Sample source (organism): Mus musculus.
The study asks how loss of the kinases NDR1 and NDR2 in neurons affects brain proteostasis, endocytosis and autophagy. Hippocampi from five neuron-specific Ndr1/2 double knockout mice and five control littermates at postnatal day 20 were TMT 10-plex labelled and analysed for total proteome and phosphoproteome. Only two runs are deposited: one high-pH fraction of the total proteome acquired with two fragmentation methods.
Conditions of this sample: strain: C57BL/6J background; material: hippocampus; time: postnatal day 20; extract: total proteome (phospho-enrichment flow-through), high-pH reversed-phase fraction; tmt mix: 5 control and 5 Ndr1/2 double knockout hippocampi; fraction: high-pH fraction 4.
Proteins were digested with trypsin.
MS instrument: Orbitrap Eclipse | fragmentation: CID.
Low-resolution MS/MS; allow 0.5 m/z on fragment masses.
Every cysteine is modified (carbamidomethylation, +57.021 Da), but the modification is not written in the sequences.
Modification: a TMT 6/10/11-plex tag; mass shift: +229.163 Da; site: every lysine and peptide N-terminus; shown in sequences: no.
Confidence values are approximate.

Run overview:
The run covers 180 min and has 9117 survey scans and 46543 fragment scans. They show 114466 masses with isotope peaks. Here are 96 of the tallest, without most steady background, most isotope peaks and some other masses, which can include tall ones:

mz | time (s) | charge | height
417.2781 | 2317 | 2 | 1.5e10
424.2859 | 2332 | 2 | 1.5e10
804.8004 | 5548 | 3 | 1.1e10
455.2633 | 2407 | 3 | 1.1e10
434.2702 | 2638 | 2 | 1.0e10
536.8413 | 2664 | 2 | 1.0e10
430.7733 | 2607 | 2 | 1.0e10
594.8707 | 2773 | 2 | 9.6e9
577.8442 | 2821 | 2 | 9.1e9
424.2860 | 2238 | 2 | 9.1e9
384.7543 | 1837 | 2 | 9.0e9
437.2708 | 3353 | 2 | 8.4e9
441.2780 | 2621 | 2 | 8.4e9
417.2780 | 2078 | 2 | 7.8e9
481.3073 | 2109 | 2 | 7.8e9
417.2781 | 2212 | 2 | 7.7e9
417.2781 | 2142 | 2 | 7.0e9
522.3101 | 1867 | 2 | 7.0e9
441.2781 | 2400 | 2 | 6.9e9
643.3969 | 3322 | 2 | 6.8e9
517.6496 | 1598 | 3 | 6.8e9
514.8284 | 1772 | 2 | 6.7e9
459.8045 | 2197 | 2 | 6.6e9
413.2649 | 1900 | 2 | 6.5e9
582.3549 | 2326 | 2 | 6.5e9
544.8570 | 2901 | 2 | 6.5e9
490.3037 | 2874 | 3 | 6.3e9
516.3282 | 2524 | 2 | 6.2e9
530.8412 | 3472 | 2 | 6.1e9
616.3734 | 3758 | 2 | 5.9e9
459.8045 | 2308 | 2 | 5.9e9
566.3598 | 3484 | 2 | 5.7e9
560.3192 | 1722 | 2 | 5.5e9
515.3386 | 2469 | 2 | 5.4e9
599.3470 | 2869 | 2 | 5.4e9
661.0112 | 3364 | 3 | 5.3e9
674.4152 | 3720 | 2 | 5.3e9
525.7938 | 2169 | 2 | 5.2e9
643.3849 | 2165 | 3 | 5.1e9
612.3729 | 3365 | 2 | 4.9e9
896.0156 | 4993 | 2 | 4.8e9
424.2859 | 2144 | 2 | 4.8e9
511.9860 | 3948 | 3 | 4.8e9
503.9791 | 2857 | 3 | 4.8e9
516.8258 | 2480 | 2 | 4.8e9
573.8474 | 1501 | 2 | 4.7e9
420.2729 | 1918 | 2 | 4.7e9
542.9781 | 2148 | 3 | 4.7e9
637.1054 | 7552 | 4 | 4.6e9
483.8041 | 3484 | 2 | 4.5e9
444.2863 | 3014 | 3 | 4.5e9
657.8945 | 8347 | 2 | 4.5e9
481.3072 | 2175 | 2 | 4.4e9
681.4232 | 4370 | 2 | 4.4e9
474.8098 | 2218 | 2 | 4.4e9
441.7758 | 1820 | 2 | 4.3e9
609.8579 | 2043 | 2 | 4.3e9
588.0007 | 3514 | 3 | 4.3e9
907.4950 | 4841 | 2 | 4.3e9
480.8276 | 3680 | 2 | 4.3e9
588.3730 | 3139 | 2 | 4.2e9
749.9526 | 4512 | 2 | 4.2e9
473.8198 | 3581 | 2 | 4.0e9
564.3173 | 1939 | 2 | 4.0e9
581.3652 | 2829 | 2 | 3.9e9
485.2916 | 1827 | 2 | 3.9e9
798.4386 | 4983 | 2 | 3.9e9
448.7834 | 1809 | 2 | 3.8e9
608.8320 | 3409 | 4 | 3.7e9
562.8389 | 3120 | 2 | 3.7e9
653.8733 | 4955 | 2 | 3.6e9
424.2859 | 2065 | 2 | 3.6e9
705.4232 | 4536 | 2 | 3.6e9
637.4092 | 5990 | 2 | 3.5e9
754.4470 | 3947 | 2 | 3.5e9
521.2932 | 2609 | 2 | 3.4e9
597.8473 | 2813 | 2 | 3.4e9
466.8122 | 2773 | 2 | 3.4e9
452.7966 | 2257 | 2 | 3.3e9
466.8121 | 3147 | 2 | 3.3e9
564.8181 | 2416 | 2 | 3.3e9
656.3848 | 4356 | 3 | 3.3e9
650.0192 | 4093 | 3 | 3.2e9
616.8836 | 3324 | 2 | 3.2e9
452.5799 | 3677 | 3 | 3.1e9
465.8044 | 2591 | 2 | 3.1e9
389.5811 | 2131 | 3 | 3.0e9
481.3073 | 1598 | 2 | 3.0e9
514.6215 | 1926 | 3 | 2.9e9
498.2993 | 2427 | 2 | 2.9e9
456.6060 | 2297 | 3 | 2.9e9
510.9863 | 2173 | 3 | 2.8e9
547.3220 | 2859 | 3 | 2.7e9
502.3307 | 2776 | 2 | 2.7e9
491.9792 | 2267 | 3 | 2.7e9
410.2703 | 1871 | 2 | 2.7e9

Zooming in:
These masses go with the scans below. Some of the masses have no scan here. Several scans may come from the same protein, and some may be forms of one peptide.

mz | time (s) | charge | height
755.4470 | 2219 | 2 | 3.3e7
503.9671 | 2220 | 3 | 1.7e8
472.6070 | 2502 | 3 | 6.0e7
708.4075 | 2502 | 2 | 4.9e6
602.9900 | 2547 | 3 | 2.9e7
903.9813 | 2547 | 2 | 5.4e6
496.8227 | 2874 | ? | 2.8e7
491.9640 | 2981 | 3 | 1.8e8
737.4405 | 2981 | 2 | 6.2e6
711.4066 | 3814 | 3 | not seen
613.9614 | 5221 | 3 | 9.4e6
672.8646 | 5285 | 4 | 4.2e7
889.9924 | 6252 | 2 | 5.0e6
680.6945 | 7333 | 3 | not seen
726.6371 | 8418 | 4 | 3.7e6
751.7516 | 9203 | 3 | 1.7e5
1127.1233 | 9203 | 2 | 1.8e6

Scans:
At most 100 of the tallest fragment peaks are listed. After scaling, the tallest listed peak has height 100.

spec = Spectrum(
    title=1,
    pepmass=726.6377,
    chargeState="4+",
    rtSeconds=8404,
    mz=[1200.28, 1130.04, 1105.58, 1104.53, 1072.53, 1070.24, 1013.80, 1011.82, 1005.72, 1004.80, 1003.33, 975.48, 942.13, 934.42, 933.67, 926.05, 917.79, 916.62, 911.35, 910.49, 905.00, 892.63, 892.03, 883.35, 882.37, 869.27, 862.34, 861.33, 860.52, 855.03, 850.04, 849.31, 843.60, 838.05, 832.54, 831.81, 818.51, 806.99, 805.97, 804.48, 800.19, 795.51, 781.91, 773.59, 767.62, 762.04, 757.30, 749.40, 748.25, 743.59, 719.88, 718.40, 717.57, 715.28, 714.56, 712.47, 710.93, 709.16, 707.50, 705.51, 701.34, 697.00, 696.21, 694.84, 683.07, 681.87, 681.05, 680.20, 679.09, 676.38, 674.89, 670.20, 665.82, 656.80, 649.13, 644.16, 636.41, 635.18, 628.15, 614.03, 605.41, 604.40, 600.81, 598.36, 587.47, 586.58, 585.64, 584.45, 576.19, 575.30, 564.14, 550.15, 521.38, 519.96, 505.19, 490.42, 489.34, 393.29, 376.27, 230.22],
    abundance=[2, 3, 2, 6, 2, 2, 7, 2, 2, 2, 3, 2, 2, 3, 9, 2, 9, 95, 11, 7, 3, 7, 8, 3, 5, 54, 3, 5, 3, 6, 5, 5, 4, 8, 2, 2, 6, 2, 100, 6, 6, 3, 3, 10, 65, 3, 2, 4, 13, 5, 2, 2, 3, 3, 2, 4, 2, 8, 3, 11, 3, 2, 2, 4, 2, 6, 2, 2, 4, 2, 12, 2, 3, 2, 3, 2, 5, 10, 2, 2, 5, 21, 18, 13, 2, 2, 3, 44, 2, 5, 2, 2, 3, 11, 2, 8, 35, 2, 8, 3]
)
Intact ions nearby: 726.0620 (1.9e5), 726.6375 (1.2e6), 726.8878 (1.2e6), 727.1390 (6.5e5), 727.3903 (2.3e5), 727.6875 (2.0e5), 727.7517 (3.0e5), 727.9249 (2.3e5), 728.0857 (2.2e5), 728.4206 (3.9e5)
Fragment annotation:
m/z 376.27: y1 +K
m/z 489.34: y2 +L
m/z 604.40: y3 +D
m/z 882.37: y5 +YD
m/z 519.96: y6²⁺ +R
m/z 584.45: y7²⁺ +E
m/z 705.51: y9²⁺ +LE
m/z 600.81: y12³⁺ +FSR
m/z 393.29: b1 +Y
m/z 521.38: b2 +Q
m/z 635.18: b3 +N
m/z 1104.53: b7
m/z 804.48: b11²⁺
m/z 869.27: b12²⁺ +E
m/z 933.67: b13²⁺ +E
m/z 674.89: b14³⁺ +R
m/z 767.62: b16³⁺ +YD
m/z 805.97: b17³⁺ +D
m/z 748.25: b10²⁺ or b4
m/z 490.42: y2 isotope
m/z 605.41: y3 isotope
m/z 883.35: y5 isotope
m/z 1105.58: b7 isotope
Peptide matches:
1. YQNLLNEFSRLEERYDDLK, probability 99%
Protein: Unconventional myosin-Va (Myo5a, Q99104)

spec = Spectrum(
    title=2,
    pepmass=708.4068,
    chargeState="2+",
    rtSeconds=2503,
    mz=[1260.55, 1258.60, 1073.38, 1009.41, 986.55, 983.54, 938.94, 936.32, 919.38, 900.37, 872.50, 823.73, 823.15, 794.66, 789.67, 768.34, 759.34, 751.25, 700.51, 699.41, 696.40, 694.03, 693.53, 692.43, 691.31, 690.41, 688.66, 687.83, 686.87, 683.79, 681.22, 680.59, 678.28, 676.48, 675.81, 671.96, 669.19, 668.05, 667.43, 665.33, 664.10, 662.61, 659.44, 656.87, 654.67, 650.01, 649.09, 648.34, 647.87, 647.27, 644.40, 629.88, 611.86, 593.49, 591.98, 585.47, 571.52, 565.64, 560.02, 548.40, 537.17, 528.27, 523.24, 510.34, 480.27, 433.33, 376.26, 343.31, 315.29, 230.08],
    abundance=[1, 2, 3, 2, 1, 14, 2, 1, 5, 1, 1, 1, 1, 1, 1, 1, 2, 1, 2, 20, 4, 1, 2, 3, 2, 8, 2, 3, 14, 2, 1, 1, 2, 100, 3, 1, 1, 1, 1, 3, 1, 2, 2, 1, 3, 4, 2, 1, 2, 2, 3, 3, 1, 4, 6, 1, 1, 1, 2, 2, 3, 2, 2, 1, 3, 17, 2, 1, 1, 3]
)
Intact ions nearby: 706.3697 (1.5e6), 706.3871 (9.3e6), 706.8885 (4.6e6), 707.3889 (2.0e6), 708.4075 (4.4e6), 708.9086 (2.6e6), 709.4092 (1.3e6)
Fragment annotation:
m/z 376.26: y1 +K
m/z 1073.38: y7
m/z 537.17: y7²⁺
m/z 480.27: b2 +LH
m/z 593.49: b3 +I
m/z 919.38: y6-NH3
m/z 699.41: precursor-H2O²⁺
Peptide matches:
1. LHIGM(ox)ENK, probability 90%
Protein: Unconventional myosin-Va (Myo5a, Q99104)

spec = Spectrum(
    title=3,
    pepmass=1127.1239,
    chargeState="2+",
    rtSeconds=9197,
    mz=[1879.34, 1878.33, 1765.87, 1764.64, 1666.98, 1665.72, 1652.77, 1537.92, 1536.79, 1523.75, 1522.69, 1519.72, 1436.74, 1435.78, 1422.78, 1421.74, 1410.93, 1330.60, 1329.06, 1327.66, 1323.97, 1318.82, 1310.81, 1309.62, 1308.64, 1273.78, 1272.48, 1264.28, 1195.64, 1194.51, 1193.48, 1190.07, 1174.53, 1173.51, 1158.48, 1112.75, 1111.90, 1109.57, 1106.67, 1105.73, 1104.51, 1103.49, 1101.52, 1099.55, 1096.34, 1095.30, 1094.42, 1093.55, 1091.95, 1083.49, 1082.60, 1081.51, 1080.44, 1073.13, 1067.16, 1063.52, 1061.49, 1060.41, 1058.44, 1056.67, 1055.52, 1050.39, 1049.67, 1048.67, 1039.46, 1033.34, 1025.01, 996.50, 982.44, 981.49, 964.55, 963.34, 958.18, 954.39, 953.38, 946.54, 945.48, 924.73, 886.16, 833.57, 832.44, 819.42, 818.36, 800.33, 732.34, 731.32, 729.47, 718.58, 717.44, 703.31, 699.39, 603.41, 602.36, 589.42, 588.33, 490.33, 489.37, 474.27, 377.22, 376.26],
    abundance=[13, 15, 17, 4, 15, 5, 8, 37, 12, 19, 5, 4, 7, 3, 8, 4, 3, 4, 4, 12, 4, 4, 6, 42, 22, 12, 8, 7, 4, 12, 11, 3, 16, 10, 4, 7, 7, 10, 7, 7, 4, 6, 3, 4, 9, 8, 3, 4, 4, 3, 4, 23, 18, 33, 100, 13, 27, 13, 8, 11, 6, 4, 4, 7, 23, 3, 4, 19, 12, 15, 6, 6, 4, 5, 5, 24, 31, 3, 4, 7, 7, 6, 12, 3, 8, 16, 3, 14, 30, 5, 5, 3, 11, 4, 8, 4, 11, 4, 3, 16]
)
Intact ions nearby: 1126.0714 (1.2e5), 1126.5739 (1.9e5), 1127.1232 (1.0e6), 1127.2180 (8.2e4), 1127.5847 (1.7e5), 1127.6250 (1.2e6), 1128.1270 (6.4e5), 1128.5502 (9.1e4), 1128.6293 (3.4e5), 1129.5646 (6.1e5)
Fragment annotation:
m/z 376.26: y1 +K
m/z 489.37: y2 +I
m/z 588.33: y3 +V
m/z 717.44: y4 +E
m/z 832.44: y5 +D
m/z 945.48: y6 +L
m/z 1435.78: y10
m/z 474.27: b2 +PF
m/z 602.36: b3 +Q
m/z 731.32: b4 +E
m/z 818.36: b5 +S
m/z 981.49: b6 +Y
m/z 1080.44: b7 +V
m/z 1193.48: b8 +L
m/z 1308.64: b9 +D
m/z 1421.74: b10 +L
m/z 1536.79: b11 +D
m/z 1665.72: b12 +E
m/z 699.39: y4-H2O
m/z 800.33: b5-H2O
m/z 1063.52: b7-NH3
m/z 1519.72: b11-NH3
m/z 703.31: a4
m/z 953.38: a6
m/z 377.22: y1 isotope
m/z 490.33: y2 isotope
m/z 603.41: b3 isotope
m/z 732.34: b4 isotope
m/z 819.42: b5 isotope
m/z 946.54: y6 isotope
m/z 982.44: b6 isotope
Peptide matches:
1. PFQESYVLDLDEVIK, probability 99%
Protein: Aldehyde dehydrogenase X, mitochondrial (Aldh1b1, Q9CZS1)

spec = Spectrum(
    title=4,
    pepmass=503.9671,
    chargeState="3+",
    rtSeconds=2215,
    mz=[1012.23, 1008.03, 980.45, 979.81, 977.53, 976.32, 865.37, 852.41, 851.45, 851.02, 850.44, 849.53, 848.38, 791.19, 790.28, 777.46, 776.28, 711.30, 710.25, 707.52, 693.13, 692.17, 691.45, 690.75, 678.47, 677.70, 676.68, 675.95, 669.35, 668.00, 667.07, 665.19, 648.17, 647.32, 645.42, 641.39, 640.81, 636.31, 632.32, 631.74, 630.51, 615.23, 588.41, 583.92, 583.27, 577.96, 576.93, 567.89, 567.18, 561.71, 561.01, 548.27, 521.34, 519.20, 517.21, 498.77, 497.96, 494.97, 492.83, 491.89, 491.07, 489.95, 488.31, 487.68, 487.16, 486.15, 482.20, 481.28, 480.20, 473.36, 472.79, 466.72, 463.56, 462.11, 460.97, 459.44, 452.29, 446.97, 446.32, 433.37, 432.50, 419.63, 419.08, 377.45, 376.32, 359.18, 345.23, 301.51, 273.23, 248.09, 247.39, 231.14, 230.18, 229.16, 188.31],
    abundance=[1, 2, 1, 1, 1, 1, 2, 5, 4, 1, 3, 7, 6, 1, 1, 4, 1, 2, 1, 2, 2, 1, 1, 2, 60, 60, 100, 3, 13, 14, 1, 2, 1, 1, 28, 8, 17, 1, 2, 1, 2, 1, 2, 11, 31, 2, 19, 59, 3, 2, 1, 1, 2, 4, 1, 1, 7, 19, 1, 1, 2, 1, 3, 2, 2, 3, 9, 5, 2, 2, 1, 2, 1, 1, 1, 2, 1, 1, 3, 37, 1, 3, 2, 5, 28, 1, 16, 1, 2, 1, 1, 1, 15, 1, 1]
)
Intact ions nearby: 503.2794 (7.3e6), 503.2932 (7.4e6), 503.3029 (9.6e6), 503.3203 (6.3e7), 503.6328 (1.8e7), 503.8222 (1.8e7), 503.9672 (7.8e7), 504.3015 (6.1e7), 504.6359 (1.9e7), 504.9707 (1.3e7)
Fragment annotation:
m/z 376.32: y1 +K
m/z 645.42: y4 +PGD
m/z 583.27: y6²⁺ +YK
m/z 345.23: b1 +D
m/z 433.37: b3²⁺ +YK
m/z 482.20: b4²⁺ +P
m/z 567.89: b6²⁺ +GD
m/z 480.20: a2
m/z 377.45: y1 isotope
Peptide matches:
1. DYKPGDK, probability 90%
Protein: Unconventional myosin-Va (Myo5a, Q99104)

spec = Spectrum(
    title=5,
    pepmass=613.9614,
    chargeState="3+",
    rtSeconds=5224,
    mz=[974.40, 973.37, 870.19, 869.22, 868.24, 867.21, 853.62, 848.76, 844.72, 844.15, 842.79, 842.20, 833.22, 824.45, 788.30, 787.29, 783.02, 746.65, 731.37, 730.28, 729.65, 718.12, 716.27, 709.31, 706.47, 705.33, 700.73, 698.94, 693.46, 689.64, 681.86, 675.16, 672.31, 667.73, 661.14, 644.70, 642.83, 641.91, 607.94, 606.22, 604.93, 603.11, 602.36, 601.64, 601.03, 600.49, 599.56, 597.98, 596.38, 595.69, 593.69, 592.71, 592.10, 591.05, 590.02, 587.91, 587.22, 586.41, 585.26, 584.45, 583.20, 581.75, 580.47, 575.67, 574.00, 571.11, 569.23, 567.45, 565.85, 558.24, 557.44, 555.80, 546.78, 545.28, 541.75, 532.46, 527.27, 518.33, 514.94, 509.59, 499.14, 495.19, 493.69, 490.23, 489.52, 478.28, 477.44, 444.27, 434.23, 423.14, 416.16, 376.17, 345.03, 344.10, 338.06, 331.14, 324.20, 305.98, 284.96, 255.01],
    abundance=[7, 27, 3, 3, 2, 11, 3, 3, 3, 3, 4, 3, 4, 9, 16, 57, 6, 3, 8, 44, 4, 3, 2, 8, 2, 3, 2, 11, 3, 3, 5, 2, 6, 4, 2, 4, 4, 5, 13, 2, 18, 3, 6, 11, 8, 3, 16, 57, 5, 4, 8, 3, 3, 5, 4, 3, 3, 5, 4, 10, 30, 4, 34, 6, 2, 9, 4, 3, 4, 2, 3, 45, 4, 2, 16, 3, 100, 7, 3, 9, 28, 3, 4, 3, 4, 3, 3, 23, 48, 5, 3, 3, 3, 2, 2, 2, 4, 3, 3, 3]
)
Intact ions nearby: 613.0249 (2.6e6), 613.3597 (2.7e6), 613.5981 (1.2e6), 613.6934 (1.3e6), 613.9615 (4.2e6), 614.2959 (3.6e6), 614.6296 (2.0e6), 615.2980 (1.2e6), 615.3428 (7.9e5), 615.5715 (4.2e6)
Fragment annotation:
m/z 423.14: y3 +FTR
m/z 583.20: y4 +C
m/z 730.28: y5 +F
m/z 867.21: y6 +H
m/z 434.23: y6²⁺
m/z 499.14: y7²⁺ +E
m/z 527.27: y8²⁺ +G
m/z 584.45: y9²⁺ +D
m/z 698.94: y11²⁺ +PM
m/z 331.14: b1 +T
m/z 444.27: b2 +I
m/z 672.31: b4 +PM
m/z 787.29: b5 +D
m/z 973.37: b7 +GE
m/z 555.80: b8²⁺ +H
m/z 709.31: b10²⁺ +FC
m/z 824.45: b12-H2O²⁺
m/z 607.94: precursor-H2O³⁺
m/z 731.37: y5 isotope
m/z 788.30: b5 isotope
m/z 868.24: y6 isotope
m/z 974.40: b7 isotope
Peptide matches:
1. TIPMDGEHFCFTR, probability 99%
Protein: Aldehyde dehydrogenase X, mitochondrial (Aldh1b1, Q9CZS1)

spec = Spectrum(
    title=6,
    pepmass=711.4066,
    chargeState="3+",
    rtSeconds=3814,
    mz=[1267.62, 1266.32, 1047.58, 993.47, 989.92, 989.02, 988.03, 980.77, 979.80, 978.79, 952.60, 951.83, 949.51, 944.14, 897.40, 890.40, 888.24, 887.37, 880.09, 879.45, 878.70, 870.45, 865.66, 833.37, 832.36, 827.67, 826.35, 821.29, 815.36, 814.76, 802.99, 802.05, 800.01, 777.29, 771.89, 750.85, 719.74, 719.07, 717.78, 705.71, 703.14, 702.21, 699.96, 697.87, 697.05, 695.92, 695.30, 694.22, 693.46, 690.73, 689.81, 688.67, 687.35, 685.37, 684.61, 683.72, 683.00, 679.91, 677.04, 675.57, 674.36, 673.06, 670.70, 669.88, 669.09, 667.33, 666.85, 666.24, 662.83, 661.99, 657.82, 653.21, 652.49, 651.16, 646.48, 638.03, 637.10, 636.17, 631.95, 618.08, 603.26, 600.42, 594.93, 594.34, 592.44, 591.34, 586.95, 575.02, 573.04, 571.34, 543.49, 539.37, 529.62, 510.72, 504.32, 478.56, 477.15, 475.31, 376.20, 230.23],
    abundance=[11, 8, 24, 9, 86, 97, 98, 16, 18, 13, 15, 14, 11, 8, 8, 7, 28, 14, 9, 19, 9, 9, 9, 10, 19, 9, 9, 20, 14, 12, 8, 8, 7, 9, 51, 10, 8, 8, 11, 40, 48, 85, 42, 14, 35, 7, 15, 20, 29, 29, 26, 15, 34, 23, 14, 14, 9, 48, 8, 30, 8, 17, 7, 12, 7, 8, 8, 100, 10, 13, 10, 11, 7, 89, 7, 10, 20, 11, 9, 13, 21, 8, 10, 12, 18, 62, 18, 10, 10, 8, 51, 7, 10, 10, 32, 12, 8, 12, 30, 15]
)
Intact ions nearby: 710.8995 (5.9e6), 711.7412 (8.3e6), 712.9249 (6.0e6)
Fragment annotation:
m/z 376.20: y1 +K
m/z 504.32: y2 +Q
m/z 591.34: y3 +S
m/z 832.36: y5 +LQ
m/z 1047.58: y7 +SQ
m/z 702.21: y10²⁺ +LLE
m/z 887.37: y13²⁺ +TNR
m/z 543.49: b7²⁺
m/z 586.95: b8²⁺ +S
m/z 651.16: b9²⁺ +Q
m/z 771.89: b11²⁺ +LQ
m/z 705.71: precursor-H2O³⁺
m/z 592.44: y3 isotope
m/z 833.37: y5 isotope
Peptide matches:
1. ETNRLLESQLQSQK, probability 99%
Protein: Unconventional myosin-Va (Myo5a, Q99104)

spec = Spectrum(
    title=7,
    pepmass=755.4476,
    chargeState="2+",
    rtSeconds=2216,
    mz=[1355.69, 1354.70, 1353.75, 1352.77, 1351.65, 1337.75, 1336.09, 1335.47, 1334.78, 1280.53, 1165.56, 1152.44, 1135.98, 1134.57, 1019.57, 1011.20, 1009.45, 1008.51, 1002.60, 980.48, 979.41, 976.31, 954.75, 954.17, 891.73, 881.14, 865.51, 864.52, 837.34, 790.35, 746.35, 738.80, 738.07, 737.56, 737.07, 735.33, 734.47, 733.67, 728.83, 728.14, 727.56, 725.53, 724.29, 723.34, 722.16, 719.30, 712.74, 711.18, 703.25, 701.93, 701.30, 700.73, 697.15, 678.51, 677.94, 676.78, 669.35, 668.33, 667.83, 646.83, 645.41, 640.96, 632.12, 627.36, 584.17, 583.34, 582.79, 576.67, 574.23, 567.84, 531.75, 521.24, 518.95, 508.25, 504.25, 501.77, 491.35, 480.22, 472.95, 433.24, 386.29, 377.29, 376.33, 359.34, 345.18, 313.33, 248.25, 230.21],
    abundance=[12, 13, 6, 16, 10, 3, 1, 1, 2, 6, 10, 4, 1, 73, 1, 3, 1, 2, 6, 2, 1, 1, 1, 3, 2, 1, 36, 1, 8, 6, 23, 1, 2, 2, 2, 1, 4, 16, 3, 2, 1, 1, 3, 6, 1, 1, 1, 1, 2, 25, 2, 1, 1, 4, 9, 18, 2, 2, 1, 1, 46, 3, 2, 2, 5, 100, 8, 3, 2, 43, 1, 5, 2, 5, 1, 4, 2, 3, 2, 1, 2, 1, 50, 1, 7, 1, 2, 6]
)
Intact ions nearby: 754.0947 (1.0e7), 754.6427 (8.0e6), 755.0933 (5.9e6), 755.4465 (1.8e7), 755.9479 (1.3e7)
Same neutral mass as scan 4, at another charge and at about the same time. The peaks in common include scan 4's b1, b6²⁺, y1, y4 and y6²⁺.
Fragment annotation:
m/z 376.33: y1 +K
m/z 645.41: y4 +PGD
m/z 1165.56: y6 +YK
m/z 583.34: y6²⁺
m/z 345.18: b1 +D
m/z 508.25: b2 +Y
m/z 865.51: b3 +K
m/z 1134.57: b6 +PGD
m/z 567.84: b6²⁺
m/z 480.22: a2
m/z 746.35: precursor-H2O²⁺
m/z 377.29: y1 isotope
Peptide matches:
1. DYKPGDK, probability 90%
Protein: Unconventional myosin-Va (Myo5a, Q99104)

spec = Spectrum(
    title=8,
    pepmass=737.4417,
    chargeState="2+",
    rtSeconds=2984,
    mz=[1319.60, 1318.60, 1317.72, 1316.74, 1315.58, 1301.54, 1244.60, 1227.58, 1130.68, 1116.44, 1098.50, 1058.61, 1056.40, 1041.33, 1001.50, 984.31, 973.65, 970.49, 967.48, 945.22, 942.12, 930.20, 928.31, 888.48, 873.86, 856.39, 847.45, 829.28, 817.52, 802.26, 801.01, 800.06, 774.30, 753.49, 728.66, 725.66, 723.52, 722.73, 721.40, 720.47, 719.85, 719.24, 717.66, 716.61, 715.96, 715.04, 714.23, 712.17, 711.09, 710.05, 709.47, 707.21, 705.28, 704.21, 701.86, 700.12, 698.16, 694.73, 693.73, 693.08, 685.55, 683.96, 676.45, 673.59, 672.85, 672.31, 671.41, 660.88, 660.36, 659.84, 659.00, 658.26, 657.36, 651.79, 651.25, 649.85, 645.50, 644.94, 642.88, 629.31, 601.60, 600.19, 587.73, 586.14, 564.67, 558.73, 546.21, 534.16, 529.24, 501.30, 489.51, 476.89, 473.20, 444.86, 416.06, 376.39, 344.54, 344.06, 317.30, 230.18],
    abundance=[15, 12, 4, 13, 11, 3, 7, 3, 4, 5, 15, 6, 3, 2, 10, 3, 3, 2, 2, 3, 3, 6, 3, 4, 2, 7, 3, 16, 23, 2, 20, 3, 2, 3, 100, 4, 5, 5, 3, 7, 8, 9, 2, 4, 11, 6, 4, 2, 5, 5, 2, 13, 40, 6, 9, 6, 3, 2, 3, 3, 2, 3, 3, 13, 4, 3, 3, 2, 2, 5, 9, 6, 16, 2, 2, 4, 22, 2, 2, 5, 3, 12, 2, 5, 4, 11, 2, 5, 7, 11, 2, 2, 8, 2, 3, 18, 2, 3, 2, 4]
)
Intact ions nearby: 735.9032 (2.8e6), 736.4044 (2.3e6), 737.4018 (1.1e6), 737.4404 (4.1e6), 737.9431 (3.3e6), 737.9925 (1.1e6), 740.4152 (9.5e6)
Fragment annotation:
m/z 376.39: y1 +K
m/z 645.50: y3 +LR
m/z 888.48: y5 +NE
m/z 1001.50: y6 +L
m/z 501.30: y6²⁺
m/z 1130.68: y7 +E
m/z 344.06: b1 +N
m/z 473.20: b2 +E
m/z 586.14: b3 +L
m/z 829.28: b5 +NE
m/z 1098.50: b7 +LR
m/z 728.66: precursor-H2O²⁺
Peptide matches:
1. NELNELRK, probability 98%
Protein: Unconventional myosin-Va (Myo5a, Q99104)

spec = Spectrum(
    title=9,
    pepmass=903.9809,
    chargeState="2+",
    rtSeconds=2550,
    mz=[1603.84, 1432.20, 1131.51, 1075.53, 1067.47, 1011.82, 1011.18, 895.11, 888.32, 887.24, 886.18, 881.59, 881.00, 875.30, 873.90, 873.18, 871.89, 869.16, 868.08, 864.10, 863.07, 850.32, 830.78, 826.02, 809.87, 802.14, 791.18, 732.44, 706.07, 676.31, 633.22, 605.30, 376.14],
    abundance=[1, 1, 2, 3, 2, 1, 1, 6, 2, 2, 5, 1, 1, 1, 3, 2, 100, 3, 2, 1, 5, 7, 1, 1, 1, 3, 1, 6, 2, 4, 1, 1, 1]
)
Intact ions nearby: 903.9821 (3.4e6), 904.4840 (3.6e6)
Fragment annotation:
m/z 376.14: y1 +K
m/z 676.31: y4 +TAQ
m/z 1075.53: y7 +HM(ox)D
m/z 732.44: b5
m/z 869.16: b6 +H
m/z 1131.51: b8 +M(ox)D
m/z 895.11: precursor-H2O²⁺
Peptide matches:
1. AANFVHM(ox)DTAQK, probability 90%
Protein: Calcium/calmodulin-dependent protein kinase type IV (Camk4, P08414)

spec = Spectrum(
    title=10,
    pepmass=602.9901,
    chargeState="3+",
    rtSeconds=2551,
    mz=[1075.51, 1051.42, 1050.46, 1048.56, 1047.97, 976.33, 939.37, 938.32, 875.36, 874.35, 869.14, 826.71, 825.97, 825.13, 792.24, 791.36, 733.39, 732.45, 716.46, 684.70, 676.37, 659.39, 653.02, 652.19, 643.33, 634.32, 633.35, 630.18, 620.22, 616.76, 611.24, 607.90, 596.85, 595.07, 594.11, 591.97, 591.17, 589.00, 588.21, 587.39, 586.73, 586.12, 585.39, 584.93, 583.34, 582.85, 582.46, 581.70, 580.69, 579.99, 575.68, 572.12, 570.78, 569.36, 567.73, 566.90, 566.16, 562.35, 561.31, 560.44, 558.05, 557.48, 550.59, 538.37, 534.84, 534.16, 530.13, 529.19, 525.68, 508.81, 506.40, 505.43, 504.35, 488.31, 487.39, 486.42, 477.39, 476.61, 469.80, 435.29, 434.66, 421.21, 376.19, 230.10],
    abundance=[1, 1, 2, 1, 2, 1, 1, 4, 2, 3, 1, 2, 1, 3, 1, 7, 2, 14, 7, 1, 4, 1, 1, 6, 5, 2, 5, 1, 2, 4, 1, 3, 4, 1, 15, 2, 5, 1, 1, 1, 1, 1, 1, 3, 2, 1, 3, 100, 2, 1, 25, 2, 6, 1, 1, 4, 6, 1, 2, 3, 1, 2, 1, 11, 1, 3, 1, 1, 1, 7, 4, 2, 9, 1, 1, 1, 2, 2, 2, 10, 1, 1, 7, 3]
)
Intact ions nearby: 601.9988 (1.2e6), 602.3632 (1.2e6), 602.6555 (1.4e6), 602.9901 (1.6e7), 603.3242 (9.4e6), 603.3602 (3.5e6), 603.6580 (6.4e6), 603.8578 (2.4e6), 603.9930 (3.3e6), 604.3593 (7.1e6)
Same neutral mass as scan 9, in a different charge state and at about the same time. Shared peaks include scan 9's b5, y1 and y4.
Fragment annotation:
m/z 376.19: y1 +K
m/z 504.35: y2 +Q
m/z 575.68: y3 +A
m/z 676.37: y4 +T
m/z 791.36: y5 +D
m/z 938.32: y6 +M(ox)
m/z 469.80: y6²⁺
m/z 538.37: y7²⁺ +H
m/z 633.35: b4
m/z 732.45: b5 +V
m/z 435.29: b6²⁺ +H
m/z 508.81: b7²⁺ +M(ox)
m/z 566.16: b8²⁺ +D
m/z 616.76: b9²⁺ +T
m/z 716.46: b11²⁺ +AQ
m/z 607.90: b9-H2O²⁺
m/z 643.33: b10-H2O²⁺
m/z 505.43: y2 isotope
m/z 634.32: b4 isotope
m/z 733.39: b5 isotope
m/z 792.24: y5 isotope
m/z 939.37: y6 isotope
Peptide matches:
1. AANFVHM(ox)DTAQK, probability 99%
Protein: Calcium/calmodulin-dependent protein kinase type IV (Camk4, P08414)

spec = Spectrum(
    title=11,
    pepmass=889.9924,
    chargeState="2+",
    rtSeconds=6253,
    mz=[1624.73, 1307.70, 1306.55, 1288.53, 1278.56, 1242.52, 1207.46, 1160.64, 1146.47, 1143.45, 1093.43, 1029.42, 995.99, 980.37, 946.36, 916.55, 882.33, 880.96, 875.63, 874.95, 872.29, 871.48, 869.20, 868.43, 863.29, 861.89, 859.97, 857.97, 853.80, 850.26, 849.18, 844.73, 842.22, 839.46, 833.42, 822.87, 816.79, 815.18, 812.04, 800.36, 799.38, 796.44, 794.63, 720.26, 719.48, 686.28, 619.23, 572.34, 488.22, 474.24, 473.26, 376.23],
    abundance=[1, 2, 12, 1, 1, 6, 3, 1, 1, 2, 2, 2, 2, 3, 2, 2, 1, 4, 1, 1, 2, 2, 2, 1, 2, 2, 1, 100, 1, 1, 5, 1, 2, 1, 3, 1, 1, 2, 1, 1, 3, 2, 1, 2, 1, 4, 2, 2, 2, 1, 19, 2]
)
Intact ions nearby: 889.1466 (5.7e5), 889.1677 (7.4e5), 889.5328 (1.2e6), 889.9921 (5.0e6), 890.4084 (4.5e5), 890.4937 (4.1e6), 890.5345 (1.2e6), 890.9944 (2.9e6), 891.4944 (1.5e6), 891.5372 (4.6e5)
Fragment annotation:
m/z 376.23: y1 +K
m/z 473.26: y2 +P
m/z 572.34: y3 +V
m/z 686.28: y4 +N
m/z 799.38: y5 +L
m/z 946.36: y6 +M(ox)
m/z 720.26: b4
m/z 833.42: b5 +L
m/z 980.37: b6 +M(ox)
m/z 1093.43: b7 +L
m/z 1207.46: b8 +N
m/z 1306.55: b9 +V
m/z 1143.45: y8-NH3
m/z 880.96: precursor-H2O²⁺
m/z 474.24: y2 isotope
m/z 800.36: y5 isotope
m/z 1307.70: b9 isotope
Peptide matches:
1. EEMTLM(ox)LNVPK, probability 99%
Protein: Unconventional myosin-Va (Myo5a, Q99104)

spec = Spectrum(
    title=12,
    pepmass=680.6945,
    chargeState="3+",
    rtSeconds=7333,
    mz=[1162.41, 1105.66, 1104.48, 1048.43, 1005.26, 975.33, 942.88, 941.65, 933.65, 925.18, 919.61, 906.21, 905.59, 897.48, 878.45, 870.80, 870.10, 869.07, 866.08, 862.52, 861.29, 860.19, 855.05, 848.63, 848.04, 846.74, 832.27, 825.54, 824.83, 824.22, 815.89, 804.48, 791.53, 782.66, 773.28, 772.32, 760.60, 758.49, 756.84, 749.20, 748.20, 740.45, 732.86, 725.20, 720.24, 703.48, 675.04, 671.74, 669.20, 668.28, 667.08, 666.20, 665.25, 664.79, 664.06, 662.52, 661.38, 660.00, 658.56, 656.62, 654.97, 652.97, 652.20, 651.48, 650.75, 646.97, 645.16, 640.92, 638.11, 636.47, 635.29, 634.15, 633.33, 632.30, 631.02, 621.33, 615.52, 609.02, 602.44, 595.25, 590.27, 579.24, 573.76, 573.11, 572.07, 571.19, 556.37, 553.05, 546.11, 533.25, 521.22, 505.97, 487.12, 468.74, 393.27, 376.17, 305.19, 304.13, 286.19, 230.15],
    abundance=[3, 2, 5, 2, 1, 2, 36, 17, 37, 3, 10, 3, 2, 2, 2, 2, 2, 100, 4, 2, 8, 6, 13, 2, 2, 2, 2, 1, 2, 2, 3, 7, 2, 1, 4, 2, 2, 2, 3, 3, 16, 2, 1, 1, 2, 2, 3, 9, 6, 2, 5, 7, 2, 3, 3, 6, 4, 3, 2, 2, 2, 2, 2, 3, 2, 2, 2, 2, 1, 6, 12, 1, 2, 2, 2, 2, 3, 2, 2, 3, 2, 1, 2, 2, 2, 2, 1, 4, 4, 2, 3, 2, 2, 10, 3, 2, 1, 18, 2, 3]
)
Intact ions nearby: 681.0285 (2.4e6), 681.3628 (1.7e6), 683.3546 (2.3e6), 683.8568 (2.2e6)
Compared with scan 1, this peptide measures about 863.46 Da lighter. The peaks in common include that scan's b1, b2, b3, b7, b11²⁺, b12²⁺ and b13²⁺.
Fragment annotation:
m/z 304.13: y2 +ER
m/z 546.11: y4 +LE
m/z 468.74: y7²⁺ +FSR
m/z 703.48: y11²⁺
m/z 393.27: b1 +Y
m/z 521.22: b2 +Q
m/z 635.29: b3 +N
m/z 748.20: b4 +L
m/z 861.29: b5 +L
m/z 1104.48: b7 +NE
m/z 804.48: b11²⁺
m/z 869.07: b12²⁺ +E
m/z 933.65: b13²⁺ +E
m/z 772.32: y6-NH3
m/z 636.47: b3 isotope
m/z 749.20: b4 isotope
m/z 1105.66: b7 isotope
Peptide matches:
1. YQNLLNEFSRLEER, probability 99%
Protein: Unconventional myosin-Va (Myo5a, Q99104)

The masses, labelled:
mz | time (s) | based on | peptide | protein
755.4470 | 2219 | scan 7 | DYKPGDK | Myo5a
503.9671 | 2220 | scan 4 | DYKPGDK | Myo5a
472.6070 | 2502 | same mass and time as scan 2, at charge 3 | LHIGM(ox)ENK | Myo5a
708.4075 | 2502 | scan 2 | LHIGM(ox)ENK | Myo5a
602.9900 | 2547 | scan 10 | AANFVHM(ox)DTAQK | Camk4
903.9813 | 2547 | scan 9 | AANFVHM(ox)DTAQK | Camk4
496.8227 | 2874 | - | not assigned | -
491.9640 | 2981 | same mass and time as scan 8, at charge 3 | NELNELRK | Myo5a
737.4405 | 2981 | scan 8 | NELNELRK | Myo5a
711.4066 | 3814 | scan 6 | ETNRLLESQLQSQK | Myo5a
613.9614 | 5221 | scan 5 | TIPMDGEHFCFTR | Aldh1b1
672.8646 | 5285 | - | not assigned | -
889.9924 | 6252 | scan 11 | EEMTLM(ox)LNVPK | Myo5a
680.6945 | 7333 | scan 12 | YQNLLNEFSRLEER | Myo5a
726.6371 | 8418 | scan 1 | YQNLLNEFSRLEERYDDLK | Myo5a
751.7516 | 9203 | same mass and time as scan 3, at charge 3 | PFQESYVLDLDEVIK | Aldh1b1
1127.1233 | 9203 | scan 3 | PFQESYVLDLDEVIK | Aldh1b1

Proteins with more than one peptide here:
- Scans 1, 2, 4, 6, 7, 8, 11 and 12: 7 peptides of Unconventional myosin-Va (Myo5a, Q99104). These scans cover residues 30-36, 921-928, 1078-1107, 1220-1227 and 1317-1330 of its 1853 residues.
- Scans 3 and 5: 2 peptides of Aldehyde dehydrogenase X, mitochondrial (Aldh1b1, Q9CZS1). These scans cover residues 132-146 and 162-174 of its 519 residues.